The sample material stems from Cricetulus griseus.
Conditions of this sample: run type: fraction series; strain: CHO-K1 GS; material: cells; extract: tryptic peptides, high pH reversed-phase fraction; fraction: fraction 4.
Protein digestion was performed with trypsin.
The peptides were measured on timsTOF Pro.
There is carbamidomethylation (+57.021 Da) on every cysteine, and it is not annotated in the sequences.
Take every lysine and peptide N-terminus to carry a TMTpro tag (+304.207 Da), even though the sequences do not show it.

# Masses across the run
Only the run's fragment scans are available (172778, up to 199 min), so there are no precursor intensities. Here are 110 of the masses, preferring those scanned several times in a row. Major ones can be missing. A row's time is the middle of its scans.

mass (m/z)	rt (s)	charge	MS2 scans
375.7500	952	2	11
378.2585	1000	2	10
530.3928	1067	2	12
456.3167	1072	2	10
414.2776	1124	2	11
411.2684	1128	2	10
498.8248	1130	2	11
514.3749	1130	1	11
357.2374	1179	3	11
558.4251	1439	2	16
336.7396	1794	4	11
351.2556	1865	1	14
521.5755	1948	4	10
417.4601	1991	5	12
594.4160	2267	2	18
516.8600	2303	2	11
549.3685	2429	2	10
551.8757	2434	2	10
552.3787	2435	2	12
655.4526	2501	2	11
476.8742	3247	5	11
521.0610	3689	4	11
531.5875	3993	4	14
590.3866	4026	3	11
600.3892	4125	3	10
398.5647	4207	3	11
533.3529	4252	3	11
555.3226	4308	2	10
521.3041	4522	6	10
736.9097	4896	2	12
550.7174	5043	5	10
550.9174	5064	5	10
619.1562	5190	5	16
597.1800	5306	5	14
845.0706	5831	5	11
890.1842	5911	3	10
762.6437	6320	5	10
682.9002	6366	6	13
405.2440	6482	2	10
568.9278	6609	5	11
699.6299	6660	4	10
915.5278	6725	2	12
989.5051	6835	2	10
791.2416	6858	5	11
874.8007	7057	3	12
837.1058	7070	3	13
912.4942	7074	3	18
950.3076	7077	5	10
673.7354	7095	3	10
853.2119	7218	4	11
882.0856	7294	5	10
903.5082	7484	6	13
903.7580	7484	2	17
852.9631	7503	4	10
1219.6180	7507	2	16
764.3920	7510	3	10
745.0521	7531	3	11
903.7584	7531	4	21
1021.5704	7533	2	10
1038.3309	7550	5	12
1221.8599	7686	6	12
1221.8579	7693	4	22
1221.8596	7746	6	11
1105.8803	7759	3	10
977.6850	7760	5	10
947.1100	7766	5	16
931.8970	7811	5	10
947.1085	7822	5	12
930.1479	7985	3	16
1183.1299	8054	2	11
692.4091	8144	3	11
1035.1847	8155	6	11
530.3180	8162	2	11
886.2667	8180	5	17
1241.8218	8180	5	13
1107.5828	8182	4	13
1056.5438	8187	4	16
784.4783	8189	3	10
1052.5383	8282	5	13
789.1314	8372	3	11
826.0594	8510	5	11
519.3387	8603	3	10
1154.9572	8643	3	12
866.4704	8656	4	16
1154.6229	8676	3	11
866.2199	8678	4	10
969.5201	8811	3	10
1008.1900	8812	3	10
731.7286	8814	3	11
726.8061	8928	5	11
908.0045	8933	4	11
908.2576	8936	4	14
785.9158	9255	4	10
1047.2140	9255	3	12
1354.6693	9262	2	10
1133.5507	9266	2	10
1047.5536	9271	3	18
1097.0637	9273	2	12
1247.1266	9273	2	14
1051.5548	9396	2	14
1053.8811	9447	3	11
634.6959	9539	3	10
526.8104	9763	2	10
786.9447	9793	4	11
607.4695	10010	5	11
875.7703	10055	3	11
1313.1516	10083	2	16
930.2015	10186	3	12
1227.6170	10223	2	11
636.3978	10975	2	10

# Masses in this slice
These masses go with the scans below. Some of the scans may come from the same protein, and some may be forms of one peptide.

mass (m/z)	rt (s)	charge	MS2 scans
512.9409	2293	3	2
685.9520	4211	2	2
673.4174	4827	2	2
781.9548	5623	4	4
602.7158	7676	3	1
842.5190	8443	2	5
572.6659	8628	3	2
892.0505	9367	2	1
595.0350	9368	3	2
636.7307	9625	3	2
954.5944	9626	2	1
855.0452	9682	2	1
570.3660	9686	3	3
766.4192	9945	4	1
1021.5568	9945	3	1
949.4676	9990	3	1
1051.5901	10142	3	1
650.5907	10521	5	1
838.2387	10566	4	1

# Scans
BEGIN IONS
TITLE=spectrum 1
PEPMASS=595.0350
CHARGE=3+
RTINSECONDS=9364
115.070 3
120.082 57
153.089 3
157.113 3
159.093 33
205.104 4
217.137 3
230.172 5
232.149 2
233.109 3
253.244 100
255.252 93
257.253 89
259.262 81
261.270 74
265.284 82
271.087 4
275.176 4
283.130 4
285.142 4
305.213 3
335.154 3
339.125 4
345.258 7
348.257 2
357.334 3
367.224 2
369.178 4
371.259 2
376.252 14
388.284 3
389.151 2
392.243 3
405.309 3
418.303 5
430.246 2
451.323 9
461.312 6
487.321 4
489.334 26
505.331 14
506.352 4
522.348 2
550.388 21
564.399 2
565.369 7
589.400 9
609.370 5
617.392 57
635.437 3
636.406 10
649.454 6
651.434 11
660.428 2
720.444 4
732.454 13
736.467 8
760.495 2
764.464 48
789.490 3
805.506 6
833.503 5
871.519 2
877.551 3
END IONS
Assigned peaks:
550.388	y2 +KV
649.454	y3 +V
376.252	b1 +A
489.334	b2 +L
617.392	b3 +Q
764.464	b4 +F
877.551	b5 +L
833.503	b9 2+
760.495	y4-NH3
348.257	a1
589.400	a3
736.467	a4
120.082	immonium F
305.213	intact tag
Rank 1: ALQFLEQVKV (99%)
Protein: T-complex protein 1 subunit zeta (Cct6a, G3I2M1)

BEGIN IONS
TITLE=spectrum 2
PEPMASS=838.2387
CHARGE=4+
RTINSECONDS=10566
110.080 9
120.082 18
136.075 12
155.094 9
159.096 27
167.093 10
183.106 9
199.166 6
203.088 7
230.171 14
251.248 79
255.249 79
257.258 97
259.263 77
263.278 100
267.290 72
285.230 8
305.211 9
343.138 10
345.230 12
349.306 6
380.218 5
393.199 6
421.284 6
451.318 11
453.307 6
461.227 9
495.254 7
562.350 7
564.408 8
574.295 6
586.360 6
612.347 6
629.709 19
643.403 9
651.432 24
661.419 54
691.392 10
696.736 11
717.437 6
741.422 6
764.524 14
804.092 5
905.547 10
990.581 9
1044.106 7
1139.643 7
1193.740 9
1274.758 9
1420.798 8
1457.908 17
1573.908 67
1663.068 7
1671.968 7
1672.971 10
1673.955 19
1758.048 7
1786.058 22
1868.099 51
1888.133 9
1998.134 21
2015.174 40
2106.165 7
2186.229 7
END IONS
Assigned peaks:
451.318	y1 +K
564.408	y2 +I
651.432	y3 +S
764.524	y4 +L
1274.758	b6
1573.908	b9 +LAD
1672.971	b10 +V
1786.058	b11 +L
629.709	b12 3+ +T
1044.106	b14 2+ +EA
2186.229	b15 +V
1998.134	b13-H2O
305.211	intact tag
Rank 1: TKVHAELADVLTEAVVDSVLSIK (90%)
Protein: T-complex protein 1 subunit zeta (Cct6a, G3I2M1)

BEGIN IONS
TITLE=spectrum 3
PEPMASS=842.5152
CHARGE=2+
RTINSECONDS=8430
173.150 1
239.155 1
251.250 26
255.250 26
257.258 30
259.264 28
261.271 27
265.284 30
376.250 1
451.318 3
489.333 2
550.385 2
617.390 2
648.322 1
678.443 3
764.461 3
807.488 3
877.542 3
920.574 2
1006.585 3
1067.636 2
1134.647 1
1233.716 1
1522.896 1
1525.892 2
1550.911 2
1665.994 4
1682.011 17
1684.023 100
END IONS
Compared with scan 1, the neutral mass is about 99.07 Da lighter. The peaks in common include that scan's b1, b2, b3, b4 and b5. Moved by the same mass: that scan's y2 to 451.318 (y1 here), y3 to 550.385 (y2 here).
Assigned peaks:
451.318	y1 +K
550.385	y2 +V
678.443	y3 +Q
807.488	y4 +E
920.574	y5 +L
1067.636	y6 +F
376.250	b1 +A
489.333	b2 +L
617.390	b3 +Q
764.461	b4 +F
877.542	b5 +L
1006.585	b6 +E
1134.647	b7 +Q
1233.716	b8 +V
1684.023	precursor
Rank 1: ALQFLEQVK (90%)
Protein: T-complex protein 1 subunit zeta (Cct6a, G3I2M1)

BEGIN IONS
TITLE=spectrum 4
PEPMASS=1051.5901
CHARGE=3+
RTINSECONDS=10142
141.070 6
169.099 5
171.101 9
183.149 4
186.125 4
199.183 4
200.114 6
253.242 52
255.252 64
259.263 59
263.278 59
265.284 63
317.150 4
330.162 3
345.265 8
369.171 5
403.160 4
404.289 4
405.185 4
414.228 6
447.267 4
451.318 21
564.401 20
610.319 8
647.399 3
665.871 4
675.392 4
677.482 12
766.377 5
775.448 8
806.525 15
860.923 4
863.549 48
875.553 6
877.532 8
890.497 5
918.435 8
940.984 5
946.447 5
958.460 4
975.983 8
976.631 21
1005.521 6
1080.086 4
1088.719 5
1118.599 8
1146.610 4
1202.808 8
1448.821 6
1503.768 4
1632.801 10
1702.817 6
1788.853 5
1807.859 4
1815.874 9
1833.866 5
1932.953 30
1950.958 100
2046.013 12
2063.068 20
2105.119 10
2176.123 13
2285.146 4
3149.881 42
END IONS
Assigned peaks:
451.318	y1 +K
564.401	y2 +L
677.482	y3 +L
806.525	y4 +E
863.549	y5 +G
976.631	y6 +I
1202.808	y8 +LI
404.289	b1 +V
647.399	b4 +ATA
775.448	b5 +Q
890.497	b6 +D
1005.521	b7 +D
1118.599	b8 +I
1950.958	b17
1632.801	b14-H2O
1833.866	b16-H2O
1932.953	b17-H2O
2046.013	b18-H2O
330.162	DIT internal
Rank 1: VATAQDDITGDGTTSNVLIIGELLK (99%)
Protein: T-complex protein 1 subunit zeta (Cct6a, G3I2M1)

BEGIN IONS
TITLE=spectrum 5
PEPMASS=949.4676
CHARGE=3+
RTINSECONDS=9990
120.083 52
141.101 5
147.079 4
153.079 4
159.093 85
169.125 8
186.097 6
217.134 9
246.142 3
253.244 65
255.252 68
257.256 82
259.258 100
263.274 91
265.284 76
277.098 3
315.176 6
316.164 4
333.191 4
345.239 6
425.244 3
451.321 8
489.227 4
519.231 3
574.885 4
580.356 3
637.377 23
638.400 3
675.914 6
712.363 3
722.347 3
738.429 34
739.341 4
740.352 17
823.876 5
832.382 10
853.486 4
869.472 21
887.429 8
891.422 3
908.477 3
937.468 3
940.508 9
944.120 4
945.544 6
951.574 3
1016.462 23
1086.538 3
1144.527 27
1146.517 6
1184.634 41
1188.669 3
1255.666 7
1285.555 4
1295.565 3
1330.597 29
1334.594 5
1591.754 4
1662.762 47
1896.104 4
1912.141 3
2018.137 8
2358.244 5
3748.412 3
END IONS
Assigned peaks:
451.321	y1 +K
580.356	y2 +E
637.377	y3 +G
738.429	y4 +T
869.472	y5 +M
940.508	y6 +A
1184.634	y8 +PF
1255.666	y9 +A
740.352	b4
887.429	b5 +F
1016.462	b6 +E
1144.527	b7 +Q
1330.597	b8 +W
1662.762	b11 +FNA
722.347	b4-H2O
712.363	a4
316.164	APF internal
519.231	WFNA internal
120.083	immonium F
159.093	immonium W
Rank 1: SCSTFEQWFNAPFAMTGEK (99%)
Protein: SWI/SNF related, matrix associated, actin dependent regulator of chromatin, subfamily a, member 4 (Smarca4, A0A8C2QJL0)

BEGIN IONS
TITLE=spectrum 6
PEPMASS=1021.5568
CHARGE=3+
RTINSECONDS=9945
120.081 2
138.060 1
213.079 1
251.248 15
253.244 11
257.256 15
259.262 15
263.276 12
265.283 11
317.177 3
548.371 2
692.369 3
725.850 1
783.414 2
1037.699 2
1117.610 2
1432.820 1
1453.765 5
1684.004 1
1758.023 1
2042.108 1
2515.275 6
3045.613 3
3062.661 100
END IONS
Assigned peaks:
548.371	y2 +PK
1037.699	y4 +GK
1684.004	y9
692.369	b4
2515.275	b17
3062.661	precursor
120.081	immonium F
Rank 1: CGGLPDNVFDAWEFLGKPK (60%)
Protein: Tyrosyl-DNA phosphodiesterase 2 (Tdp2, A0A8C2LBE6), if the peptide is right

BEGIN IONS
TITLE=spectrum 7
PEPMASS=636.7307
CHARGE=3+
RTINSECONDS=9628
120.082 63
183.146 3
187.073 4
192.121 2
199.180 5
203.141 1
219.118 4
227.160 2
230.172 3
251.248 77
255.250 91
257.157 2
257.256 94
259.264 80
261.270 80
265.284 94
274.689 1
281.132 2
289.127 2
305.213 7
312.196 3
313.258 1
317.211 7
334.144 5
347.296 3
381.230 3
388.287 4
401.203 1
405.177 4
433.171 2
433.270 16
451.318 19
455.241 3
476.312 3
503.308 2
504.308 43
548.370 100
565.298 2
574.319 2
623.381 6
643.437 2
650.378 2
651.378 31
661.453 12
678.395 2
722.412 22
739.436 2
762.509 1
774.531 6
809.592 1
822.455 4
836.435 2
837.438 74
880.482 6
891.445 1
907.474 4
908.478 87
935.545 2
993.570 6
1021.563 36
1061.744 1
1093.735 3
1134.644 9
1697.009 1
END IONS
Assigned peaks:
451.318	y1 +K
548.370	y2 +P
274.689	y2 2+
661.453	y3 +I
774.531	y4 +I
433.270	b1 +Q
504.308	b2 +A
651.378	b3 +F
722.412	b4 +A
837.438	b5 +D
908.478	b6 +A
1021.563	b7 +L
1134.644	b8 +L
891.445	b6-NH3
476.312	a2
623.381	a3
880.482	a6
993.570	a7
405.177	AFAD internal
120.082	immonium F
305.213	intact tag
Rank 1: QAFADALLIIPK (99%)
Protein: T-complex protein 1 subunit zeta (Cct6a, G3I2M1)

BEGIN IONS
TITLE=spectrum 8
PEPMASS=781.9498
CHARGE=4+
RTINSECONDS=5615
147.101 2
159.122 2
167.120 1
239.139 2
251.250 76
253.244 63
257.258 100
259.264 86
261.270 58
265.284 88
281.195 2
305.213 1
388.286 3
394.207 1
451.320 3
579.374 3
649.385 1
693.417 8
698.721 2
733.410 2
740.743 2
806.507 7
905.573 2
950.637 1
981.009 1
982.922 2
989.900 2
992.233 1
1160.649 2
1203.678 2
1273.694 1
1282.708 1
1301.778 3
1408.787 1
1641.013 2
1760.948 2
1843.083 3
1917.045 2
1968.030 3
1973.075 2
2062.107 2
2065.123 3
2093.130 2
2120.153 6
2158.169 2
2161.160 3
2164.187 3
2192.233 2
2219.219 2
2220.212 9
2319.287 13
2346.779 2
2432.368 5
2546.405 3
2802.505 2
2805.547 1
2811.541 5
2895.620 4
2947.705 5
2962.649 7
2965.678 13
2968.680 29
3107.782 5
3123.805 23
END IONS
Assigned peaks:
451.320	y1 +K
579.374	y2 +Q
693.417	y3 +N
806.507	y4 +I
905.573	y5 +V
1641.013	y9
1843.083	y11 +SD
950.637	b3 +KNV
1282.708	b6 +CGD
1917.045	b9 +SDK
2220.212	b12 +GFV
740.743	b12 3+
2319.287	b13 +V
2432.368	b14 +I
2546.405	b15 +N
1273.694	b15 2+
2158.169	y14-NH3
2192.233	a12
305.213	intact tag
Rank 1: KNVCGDSDKGFVVINQK (90%)
Protein: T-complex protein 1 subunit zeta (Cct6a, G3I2M1)

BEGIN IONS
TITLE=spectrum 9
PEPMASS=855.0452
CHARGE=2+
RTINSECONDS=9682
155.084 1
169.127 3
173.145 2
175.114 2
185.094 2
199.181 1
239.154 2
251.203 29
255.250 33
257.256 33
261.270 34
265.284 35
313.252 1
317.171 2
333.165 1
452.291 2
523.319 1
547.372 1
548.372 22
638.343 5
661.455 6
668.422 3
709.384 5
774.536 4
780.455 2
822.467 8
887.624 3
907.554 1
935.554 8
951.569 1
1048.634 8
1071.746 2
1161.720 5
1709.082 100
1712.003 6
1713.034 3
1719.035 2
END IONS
Against scan 7, the neutral mass is about 199.09 Da lighter. Recurring here: scan 7's y2, y3 and y4. Shifted by that mass: that scan's b4 to 523.319 (b2 here), b5 to 638.343 (b3 here), b6 to 709.384 (b4 here), b7 to 822.467 (b5 here), b8 to 935.554 (b6 here).
Assigned peaks:
548.372	y2 +PK
661.455	y3 +I
774.536	y4 +I
887.624	y5 +L
1071.746	y7 +AL
523.319	b2 +FA
638.343	b3 +D
709.384	b4 +A
822.467	b5 +L
935.554	b6 +L
1048.634	b7 +I
1161.720	b8 +I
907.554	a6
1709.082	precursor
Rank 1: FADALLIIPK (99%)
Protein: T-complex protein 1 subunit zeta (Cct6a, G3I2M1)

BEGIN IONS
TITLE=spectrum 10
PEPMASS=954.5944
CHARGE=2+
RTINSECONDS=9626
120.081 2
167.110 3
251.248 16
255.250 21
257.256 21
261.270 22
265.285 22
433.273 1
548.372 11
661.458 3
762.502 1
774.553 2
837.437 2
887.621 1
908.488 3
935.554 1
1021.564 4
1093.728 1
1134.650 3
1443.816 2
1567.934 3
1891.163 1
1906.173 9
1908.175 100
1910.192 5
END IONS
The same neutral mass as scan 7, at another charge and at about the same time. Shared peaks include scan 7's b1, b5, b6, b7, b8, y2 and y3.
Assigned peaks:
548.372	y2 +PK
661.458	y3 +I
887.621	y5 +LI
433.273	b1 +Q
837.437	b5
908.488	b6 +A
1021.564	b7 +L
1134.650	b8 +L
1908.175	precursor
120.081	immonium F
Rank 1: QAFADALLIIPK (90%)
Protein: T-complex protein 1 subunit zeta (Cct6a, G3I2M1)

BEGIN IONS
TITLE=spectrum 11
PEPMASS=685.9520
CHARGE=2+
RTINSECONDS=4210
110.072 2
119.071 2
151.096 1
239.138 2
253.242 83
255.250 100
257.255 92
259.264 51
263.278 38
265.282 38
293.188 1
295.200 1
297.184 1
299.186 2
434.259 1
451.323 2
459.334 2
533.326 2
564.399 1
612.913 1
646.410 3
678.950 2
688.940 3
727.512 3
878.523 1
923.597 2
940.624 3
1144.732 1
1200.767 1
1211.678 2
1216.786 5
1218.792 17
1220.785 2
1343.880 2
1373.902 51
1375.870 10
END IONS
Assigned peaks: nothing assigned
Rank 1: unassigned

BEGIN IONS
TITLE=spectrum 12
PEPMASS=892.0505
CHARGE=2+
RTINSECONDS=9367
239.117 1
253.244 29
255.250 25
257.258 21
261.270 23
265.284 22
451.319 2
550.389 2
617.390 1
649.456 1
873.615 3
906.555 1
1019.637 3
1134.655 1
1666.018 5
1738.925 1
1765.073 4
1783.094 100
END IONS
The same neutral mass as scan 1, in a different charge state and at about the same time. Recurring here: that scan's b3, y2 and y3.
Assigned peaks:
550.389	y2 +KV
649.456	y3 +V
906.555	y5 +EQ
1019.637	y6 +L
617.390	b3 +ALQ
1134.655	b7
1666.018	b9 +VK
1783.094	precursor
Rank 1: ALQFLEQVKV (90%)
Protein: T-complex protein 1 subunit zeta (Cct6a, G3I2M1)

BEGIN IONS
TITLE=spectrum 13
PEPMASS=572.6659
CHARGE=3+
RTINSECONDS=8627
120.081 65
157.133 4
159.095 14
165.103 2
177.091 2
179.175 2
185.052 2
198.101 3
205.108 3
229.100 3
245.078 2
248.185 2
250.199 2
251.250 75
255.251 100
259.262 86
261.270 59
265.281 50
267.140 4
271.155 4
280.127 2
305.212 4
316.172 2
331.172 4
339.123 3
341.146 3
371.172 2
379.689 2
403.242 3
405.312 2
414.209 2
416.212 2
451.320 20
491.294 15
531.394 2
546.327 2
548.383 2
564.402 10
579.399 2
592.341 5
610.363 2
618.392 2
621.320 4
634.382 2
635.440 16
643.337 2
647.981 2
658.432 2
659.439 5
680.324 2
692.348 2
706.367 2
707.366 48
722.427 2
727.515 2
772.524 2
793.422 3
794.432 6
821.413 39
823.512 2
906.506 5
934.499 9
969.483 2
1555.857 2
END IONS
Assigned peaks:
451.320	y1 +K
564.402	y2 +I
635.440	y3 +A
491.294	b1 +W
592.341	b2 +T
707.366	b3 +D
821.413	b4 +N
934.499	b5 +I
906.506	a5
120.081	immonium F
305.212	intact tag
Rank 1: WTDNIFAIK (90%)
Protein: Meiotic nuclear division protein 1 homolog (Mnd1, A0A8C2N339)

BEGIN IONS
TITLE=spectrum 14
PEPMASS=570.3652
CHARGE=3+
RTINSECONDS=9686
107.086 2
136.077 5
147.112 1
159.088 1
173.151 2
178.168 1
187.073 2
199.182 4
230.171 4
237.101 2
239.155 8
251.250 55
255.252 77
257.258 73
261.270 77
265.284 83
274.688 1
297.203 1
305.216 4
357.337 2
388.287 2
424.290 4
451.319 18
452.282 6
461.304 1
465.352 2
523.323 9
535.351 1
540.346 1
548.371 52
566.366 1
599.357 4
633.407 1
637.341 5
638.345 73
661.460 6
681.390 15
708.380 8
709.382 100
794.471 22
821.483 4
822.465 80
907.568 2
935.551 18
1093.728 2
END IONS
Same neutral mass as scan 9, at another charge and at about the same time. Recurring here: scan 9's b2, b3, b4, b5, b6, y2 and y3.
Assigned peaks:
451.319	y1 +K
548.371	y2 +P
274.688	y2 2+
661.460	y3 +I
452.282	b1 +F
523.323	b2 +A
638.345	b3 +D
709.382	b4 +A
822.465	b5 +L
935.551	b6 +L
424.290	a1
681.390	a4
794.471	a5
305.216	intact tag
Rank 1: FADALLIIPK (99%)
Protein: T-complex protein 1 subunit zeta (Cct6a, G3I2M1)

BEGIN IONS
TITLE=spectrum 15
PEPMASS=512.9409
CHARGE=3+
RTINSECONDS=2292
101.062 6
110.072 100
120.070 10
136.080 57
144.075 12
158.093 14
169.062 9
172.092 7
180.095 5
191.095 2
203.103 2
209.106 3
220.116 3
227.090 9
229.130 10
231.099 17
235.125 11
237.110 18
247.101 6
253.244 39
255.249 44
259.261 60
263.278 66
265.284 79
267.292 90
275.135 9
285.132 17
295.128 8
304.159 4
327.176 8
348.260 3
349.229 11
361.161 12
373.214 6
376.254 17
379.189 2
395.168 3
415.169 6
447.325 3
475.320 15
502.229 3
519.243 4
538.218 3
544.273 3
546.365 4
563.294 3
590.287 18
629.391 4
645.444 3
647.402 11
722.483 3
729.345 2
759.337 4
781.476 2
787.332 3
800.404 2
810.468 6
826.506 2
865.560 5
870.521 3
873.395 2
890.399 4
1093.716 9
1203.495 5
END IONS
Assigned peaks:
304.159	y2 +ER
519.243	y4 +NT
590.287	y5 +A
890.399	y7 +YH
376.254	b1 +A
475.320	b2 +V
546.365	b3 +A
647.402	b4 +T
810.468	b5 +Y
158.093	y1-NH3
502.229	y4-NH3
873.395	y7-NH3
629.391	b4-H2O
348.260	a1
447.325	a2
110.072	immonium H
Rank 1: AVATYHANTER (99%)
Protein: SWI/SNF related, matrix associated, actin dependent regulator of chromatin, subfamily a, member 4 (Smarca4, A0A8C2QJL0)

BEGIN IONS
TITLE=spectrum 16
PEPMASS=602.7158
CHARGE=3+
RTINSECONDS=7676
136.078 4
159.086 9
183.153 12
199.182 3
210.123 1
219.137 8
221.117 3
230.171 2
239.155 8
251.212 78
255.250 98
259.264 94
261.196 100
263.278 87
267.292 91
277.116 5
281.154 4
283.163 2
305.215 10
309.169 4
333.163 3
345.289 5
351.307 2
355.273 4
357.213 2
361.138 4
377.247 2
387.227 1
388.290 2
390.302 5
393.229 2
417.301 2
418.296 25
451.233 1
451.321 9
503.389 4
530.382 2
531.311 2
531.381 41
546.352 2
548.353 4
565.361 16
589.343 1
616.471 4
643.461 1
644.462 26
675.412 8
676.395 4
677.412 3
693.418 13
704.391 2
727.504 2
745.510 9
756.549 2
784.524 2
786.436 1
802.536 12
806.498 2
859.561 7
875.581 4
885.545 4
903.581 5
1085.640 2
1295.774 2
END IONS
Assigned peaks:
451.321	y1 +K
565.361	y2 +N
693.418	y3 +Q
806.498	y4 +L
531.311	y7 2+ +GTP
418.296	b1 +L
531.381	b2 +L
644.462	b3 +L
745.510	b4 +T
802.536	b5 +G
903.581	b6 +T
675.412	y3-H2O
676.395	y3-NH3
727.504	b4-H2O
784.524	b5-H2O
390.302	a1
503.389	a2
616.471	a3
875.581	a6
305.215	intact tag
Rank 1: LLLTGTPLQNK (50%); or ILLTGTPLQNK (50%)
The I/L forms fit the peaks equally well.
Protein: SWI/SNF related, matrix associated, actin dependent regulator of chromatin, subfamily a, member 4 (Smarca4, A0A8C2QJL0)

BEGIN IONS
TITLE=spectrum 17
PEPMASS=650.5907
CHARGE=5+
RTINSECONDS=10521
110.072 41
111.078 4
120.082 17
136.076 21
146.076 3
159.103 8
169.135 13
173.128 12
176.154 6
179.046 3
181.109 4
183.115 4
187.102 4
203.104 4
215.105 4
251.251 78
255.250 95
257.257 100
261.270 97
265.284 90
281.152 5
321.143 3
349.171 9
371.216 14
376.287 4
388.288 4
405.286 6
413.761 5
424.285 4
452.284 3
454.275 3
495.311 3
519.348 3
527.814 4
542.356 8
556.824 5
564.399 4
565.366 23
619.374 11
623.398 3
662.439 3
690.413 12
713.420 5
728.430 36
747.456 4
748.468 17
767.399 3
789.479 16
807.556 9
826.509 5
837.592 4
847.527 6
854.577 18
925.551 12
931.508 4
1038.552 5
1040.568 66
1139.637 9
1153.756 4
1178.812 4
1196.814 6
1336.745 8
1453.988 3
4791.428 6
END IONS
Assigned peaks:
1196.814	y5
371.216	b4 2+
925.551	b6 +LA
1040.568	b7 +D
1139.637	b8 +V
1178.812	y5-H2O
454.275	b6-H2O 2+
376.287	a1
110.072	immonium H
Rank 1: VHAELADVLTEAVVDSVLSIKK (60%)
Protein: T-complex protein 1 subunit zeta (Cct6a, G3I2M1), if the peptide is right

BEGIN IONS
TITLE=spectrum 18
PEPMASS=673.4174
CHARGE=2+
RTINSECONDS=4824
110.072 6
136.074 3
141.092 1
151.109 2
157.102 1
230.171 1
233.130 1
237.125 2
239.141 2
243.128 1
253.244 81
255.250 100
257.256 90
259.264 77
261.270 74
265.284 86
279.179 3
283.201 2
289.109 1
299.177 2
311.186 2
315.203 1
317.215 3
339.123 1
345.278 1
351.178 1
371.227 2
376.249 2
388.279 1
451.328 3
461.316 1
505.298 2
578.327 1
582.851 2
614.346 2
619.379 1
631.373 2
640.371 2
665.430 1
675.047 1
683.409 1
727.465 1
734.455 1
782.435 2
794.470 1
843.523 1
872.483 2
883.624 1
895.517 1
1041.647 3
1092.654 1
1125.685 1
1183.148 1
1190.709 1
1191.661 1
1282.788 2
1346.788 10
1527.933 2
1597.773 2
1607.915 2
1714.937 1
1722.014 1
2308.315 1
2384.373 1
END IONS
Assigned peaks: nothing assigned
Rank 1: unassigned

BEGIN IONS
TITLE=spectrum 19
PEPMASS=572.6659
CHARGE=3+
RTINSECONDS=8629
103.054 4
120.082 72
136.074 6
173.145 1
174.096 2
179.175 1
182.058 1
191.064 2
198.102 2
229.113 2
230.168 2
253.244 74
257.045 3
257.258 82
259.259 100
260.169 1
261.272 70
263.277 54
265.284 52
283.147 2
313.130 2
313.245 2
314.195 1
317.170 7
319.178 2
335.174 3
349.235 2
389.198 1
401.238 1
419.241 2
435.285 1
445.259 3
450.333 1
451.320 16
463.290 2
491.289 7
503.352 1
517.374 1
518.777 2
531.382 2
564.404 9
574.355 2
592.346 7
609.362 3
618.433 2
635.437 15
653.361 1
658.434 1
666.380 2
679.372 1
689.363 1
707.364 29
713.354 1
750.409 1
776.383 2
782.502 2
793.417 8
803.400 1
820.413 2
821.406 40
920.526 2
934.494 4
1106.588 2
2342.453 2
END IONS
The same precursor as scan 13 and at about the same time. Recurring here: that scan's b1, b2, b3, b4, b5, y1, y2 and y3.
Assigned peaks:
451.320	y1 +K
564.404	y2 +I
635.437	y3 +A
782.502	y4 +F
491.289	b1 +W
592.346	b2 +T
707.364	b3 +D
821.406	b4 +N
934.494	b5 +I
689.363	b3-H2O
803.400	b4-H2O
463.290	a1
679.372	a3
793.417	a4
120.082	immonium F
Rank 1: WTDNIFAIK (90%)
Protein: Meiotic nuclear division protein 1 homolog (Mnd1, A0A8C2N339)

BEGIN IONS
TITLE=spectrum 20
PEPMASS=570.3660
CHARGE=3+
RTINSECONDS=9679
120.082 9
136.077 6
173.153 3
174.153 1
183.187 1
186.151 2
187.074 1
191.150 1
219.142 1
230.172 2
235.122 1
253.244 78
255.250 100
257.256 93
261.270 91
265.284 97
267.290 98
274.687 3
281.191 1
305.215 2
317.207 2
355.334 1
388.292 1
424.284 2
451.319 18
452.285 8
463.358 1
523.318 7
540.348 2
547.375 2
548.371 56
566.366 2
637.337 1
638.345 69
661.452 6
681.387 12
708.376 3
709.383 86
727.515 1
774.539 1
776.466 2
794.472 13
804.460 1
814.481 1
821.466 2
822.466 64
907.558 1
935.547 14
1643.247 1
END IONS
The same neutral mass as scan 9, in a different charge state and at about the same time. Recurring here: scan 9's b2, b3, b4, b5, b6, y2, y3 and y4.
Assigned peaks:
451.319	y1 +K
548.371	y2 +P
274.687	y2 2+
661.452	y3 +I
774.539	y4 +I
452.285	b1 +F
523.318	b2 +A
638.345	b3 +D
709.383	b4 +A
822.466	b5 +L
935.547	b6 +L
804.460	b5-H2O
424.284	a1
681.387	a4
794.472	a5
907.558	a6
120.082	immonium F
305.215	intact tag
Rank 1: FADALLIIPK (99%)
Protein: T-complex protein 1 subunit zeta (Cct6a, G3I2M1)

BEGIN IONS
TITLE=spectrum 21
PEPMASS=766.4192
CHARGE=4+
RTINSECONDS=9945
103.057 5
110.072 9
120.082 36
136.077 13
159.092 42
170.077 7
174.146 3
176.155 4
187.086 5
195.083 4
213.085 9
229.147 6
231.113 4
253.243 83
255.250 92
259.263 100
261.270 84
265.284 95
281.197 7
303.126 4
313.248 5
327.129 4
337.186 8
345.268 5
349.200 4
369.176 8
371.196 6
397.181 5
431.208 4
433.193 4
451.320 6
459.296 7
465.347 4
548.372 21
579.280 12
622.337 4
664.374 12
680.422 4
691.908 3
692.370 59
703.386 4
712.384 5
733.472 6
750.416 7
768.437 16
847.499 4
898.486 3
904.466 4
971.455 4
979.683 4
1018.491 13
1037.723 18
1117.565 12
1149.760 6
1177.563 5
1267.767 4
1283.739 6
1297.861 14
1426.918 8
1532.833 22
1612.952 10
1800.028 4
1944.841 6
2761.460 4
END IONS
Assigned peaks:
451.320	y1 +K
548.372	y2 +P
1297.861	y6
1426.918	y7 +E
1612.952	y8 +W
579.280	b3 +CGG
692.370	b4 +L
904.466	b6 +PD
1018.491	b7 +N
1117.565	b8 +V
664.374	a4
327.129	PDN internal
120.082	immonium F
159.092	immonium W
Rank 1: CGGLPDNVFDAWEFLGKPK (99%)
Protein: Tyrosyl-DNA phosphodiesterase 2 (Tdp2, A0A8C2LBE6)

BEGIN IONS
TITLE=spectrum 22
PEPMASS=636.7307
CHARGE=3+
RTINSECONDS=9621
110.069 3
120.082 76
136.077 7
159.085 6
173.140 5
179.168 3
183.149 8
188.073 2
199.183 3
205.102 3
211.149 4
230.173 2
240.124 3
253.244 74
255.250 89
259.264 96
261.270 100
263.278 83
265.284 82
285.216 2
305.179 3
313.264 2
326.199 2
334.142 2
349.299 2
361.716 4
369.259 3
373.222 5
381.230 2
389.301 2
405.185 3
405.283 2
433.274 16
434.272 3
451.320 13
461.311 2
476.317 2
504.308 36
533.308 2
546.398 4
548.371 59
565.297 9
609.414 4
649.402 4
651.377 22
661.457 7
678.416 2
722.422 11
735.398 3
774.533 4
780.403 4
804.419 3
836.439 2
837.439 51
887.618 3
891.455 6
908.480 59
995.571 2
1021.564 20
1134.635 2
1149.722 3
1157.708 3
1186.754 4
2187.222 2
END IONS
Same precursor as scan 7 and at about the same time. The peaks in common include scan 7's b5, b6, b7, b8, y1, y2, y3 and y4.
Assigned peaks:
451.320	y1 +K
548.371	y2 +P
661.457	y3 +I
774.533	y4 +I
887.618	y5 +L
1186.754	y8 +DAL
433.274	b1 +Q
504.308	b2 +A
651.377	b3 +F
722.422	b4 +A
837.439	b5 +D
908.480	b6 +A
1021.564	b7 +L
1134.635	b8 +L
891.455	b6-NH3
405.283	a1
476.317	a2
120.082	immonium F
Rank 1: QAFADALLIIPK (99%)
Protein: T-complex protein 1 subunit zeta (Cct6a, G3I2M1)

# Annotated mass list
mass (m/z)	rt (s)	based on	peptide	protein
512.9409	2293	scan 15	AVATYHANTER	Smarca4
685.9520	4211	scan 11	unknown	-
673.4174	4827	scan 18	unknown	-
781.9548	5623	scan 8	KNVCGDSDKGFVVINQK	Cct6a
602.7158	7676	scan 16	LLLTGTPLQNK (I or L uncertain)	Smarca4
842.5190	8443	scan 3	ALQFLEQVK	Cct6a
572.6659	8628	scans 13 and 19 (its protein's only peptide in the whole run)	WTDNIFAIK	Mnd1 (rests on one peptide)
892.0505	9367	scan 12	ALQFLEQVKV	Cct6a
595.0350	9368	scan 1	ALQFLEQVKV	Cct6a
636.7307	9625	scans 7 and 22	QAFADALLIIPK	Cct6a
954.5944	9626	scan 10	QAFADALLIIPK	Cct6a
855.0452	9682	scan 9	FADALLIIPK	Cct6a
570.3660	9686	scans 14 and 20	FADALLIIPK	Cct6a
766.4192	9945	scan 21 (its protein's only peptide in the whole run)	CGGLPDNVFDAWEFLGKPK	Tdp2 (rests on one peptide)
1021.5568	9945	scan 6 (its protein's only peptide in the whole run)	CGGLPDNVFDAWEFLGKPK (uncertain)	Tdp2, if the peptide is right (rests on one peptide)
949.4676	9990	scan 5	SCSTFEQWFNAPFAMTGEK	Smarca4
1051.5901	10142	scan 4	VATAQDDITGDGTTSNVLIIGELLK	Cct6a
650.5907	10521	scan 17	VHAELADVLTEAVVDSVLSIKK (uncertain)	Cct6a, if the peptide is right
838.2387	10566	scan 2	TKVHAELADVLTEAVVDSVLSIK	Cct6a

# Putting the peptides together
- Scans 1, 2, 3, 4, 7, 8, 9, 10, 12, 14, 20 and 22: 7 peptides of T-complex protein 1 subunit zeta (Cct6a, G3I2M1). These scans cover residues 80-104, 130-139, 158-180, 279-295 and 438-449 of its 531 residues. Scan 17 may belong here too.
- Scans 5, 15 and 16: 3 peptides of SWI/SNF related, matrix associated, actin dependent regulator of chromatin, subfamily a, member 4 (Smarca4, A0A8C2QJL0). These scans cover residues 503-513, 907-917 and 935-953 of its 1666 residues.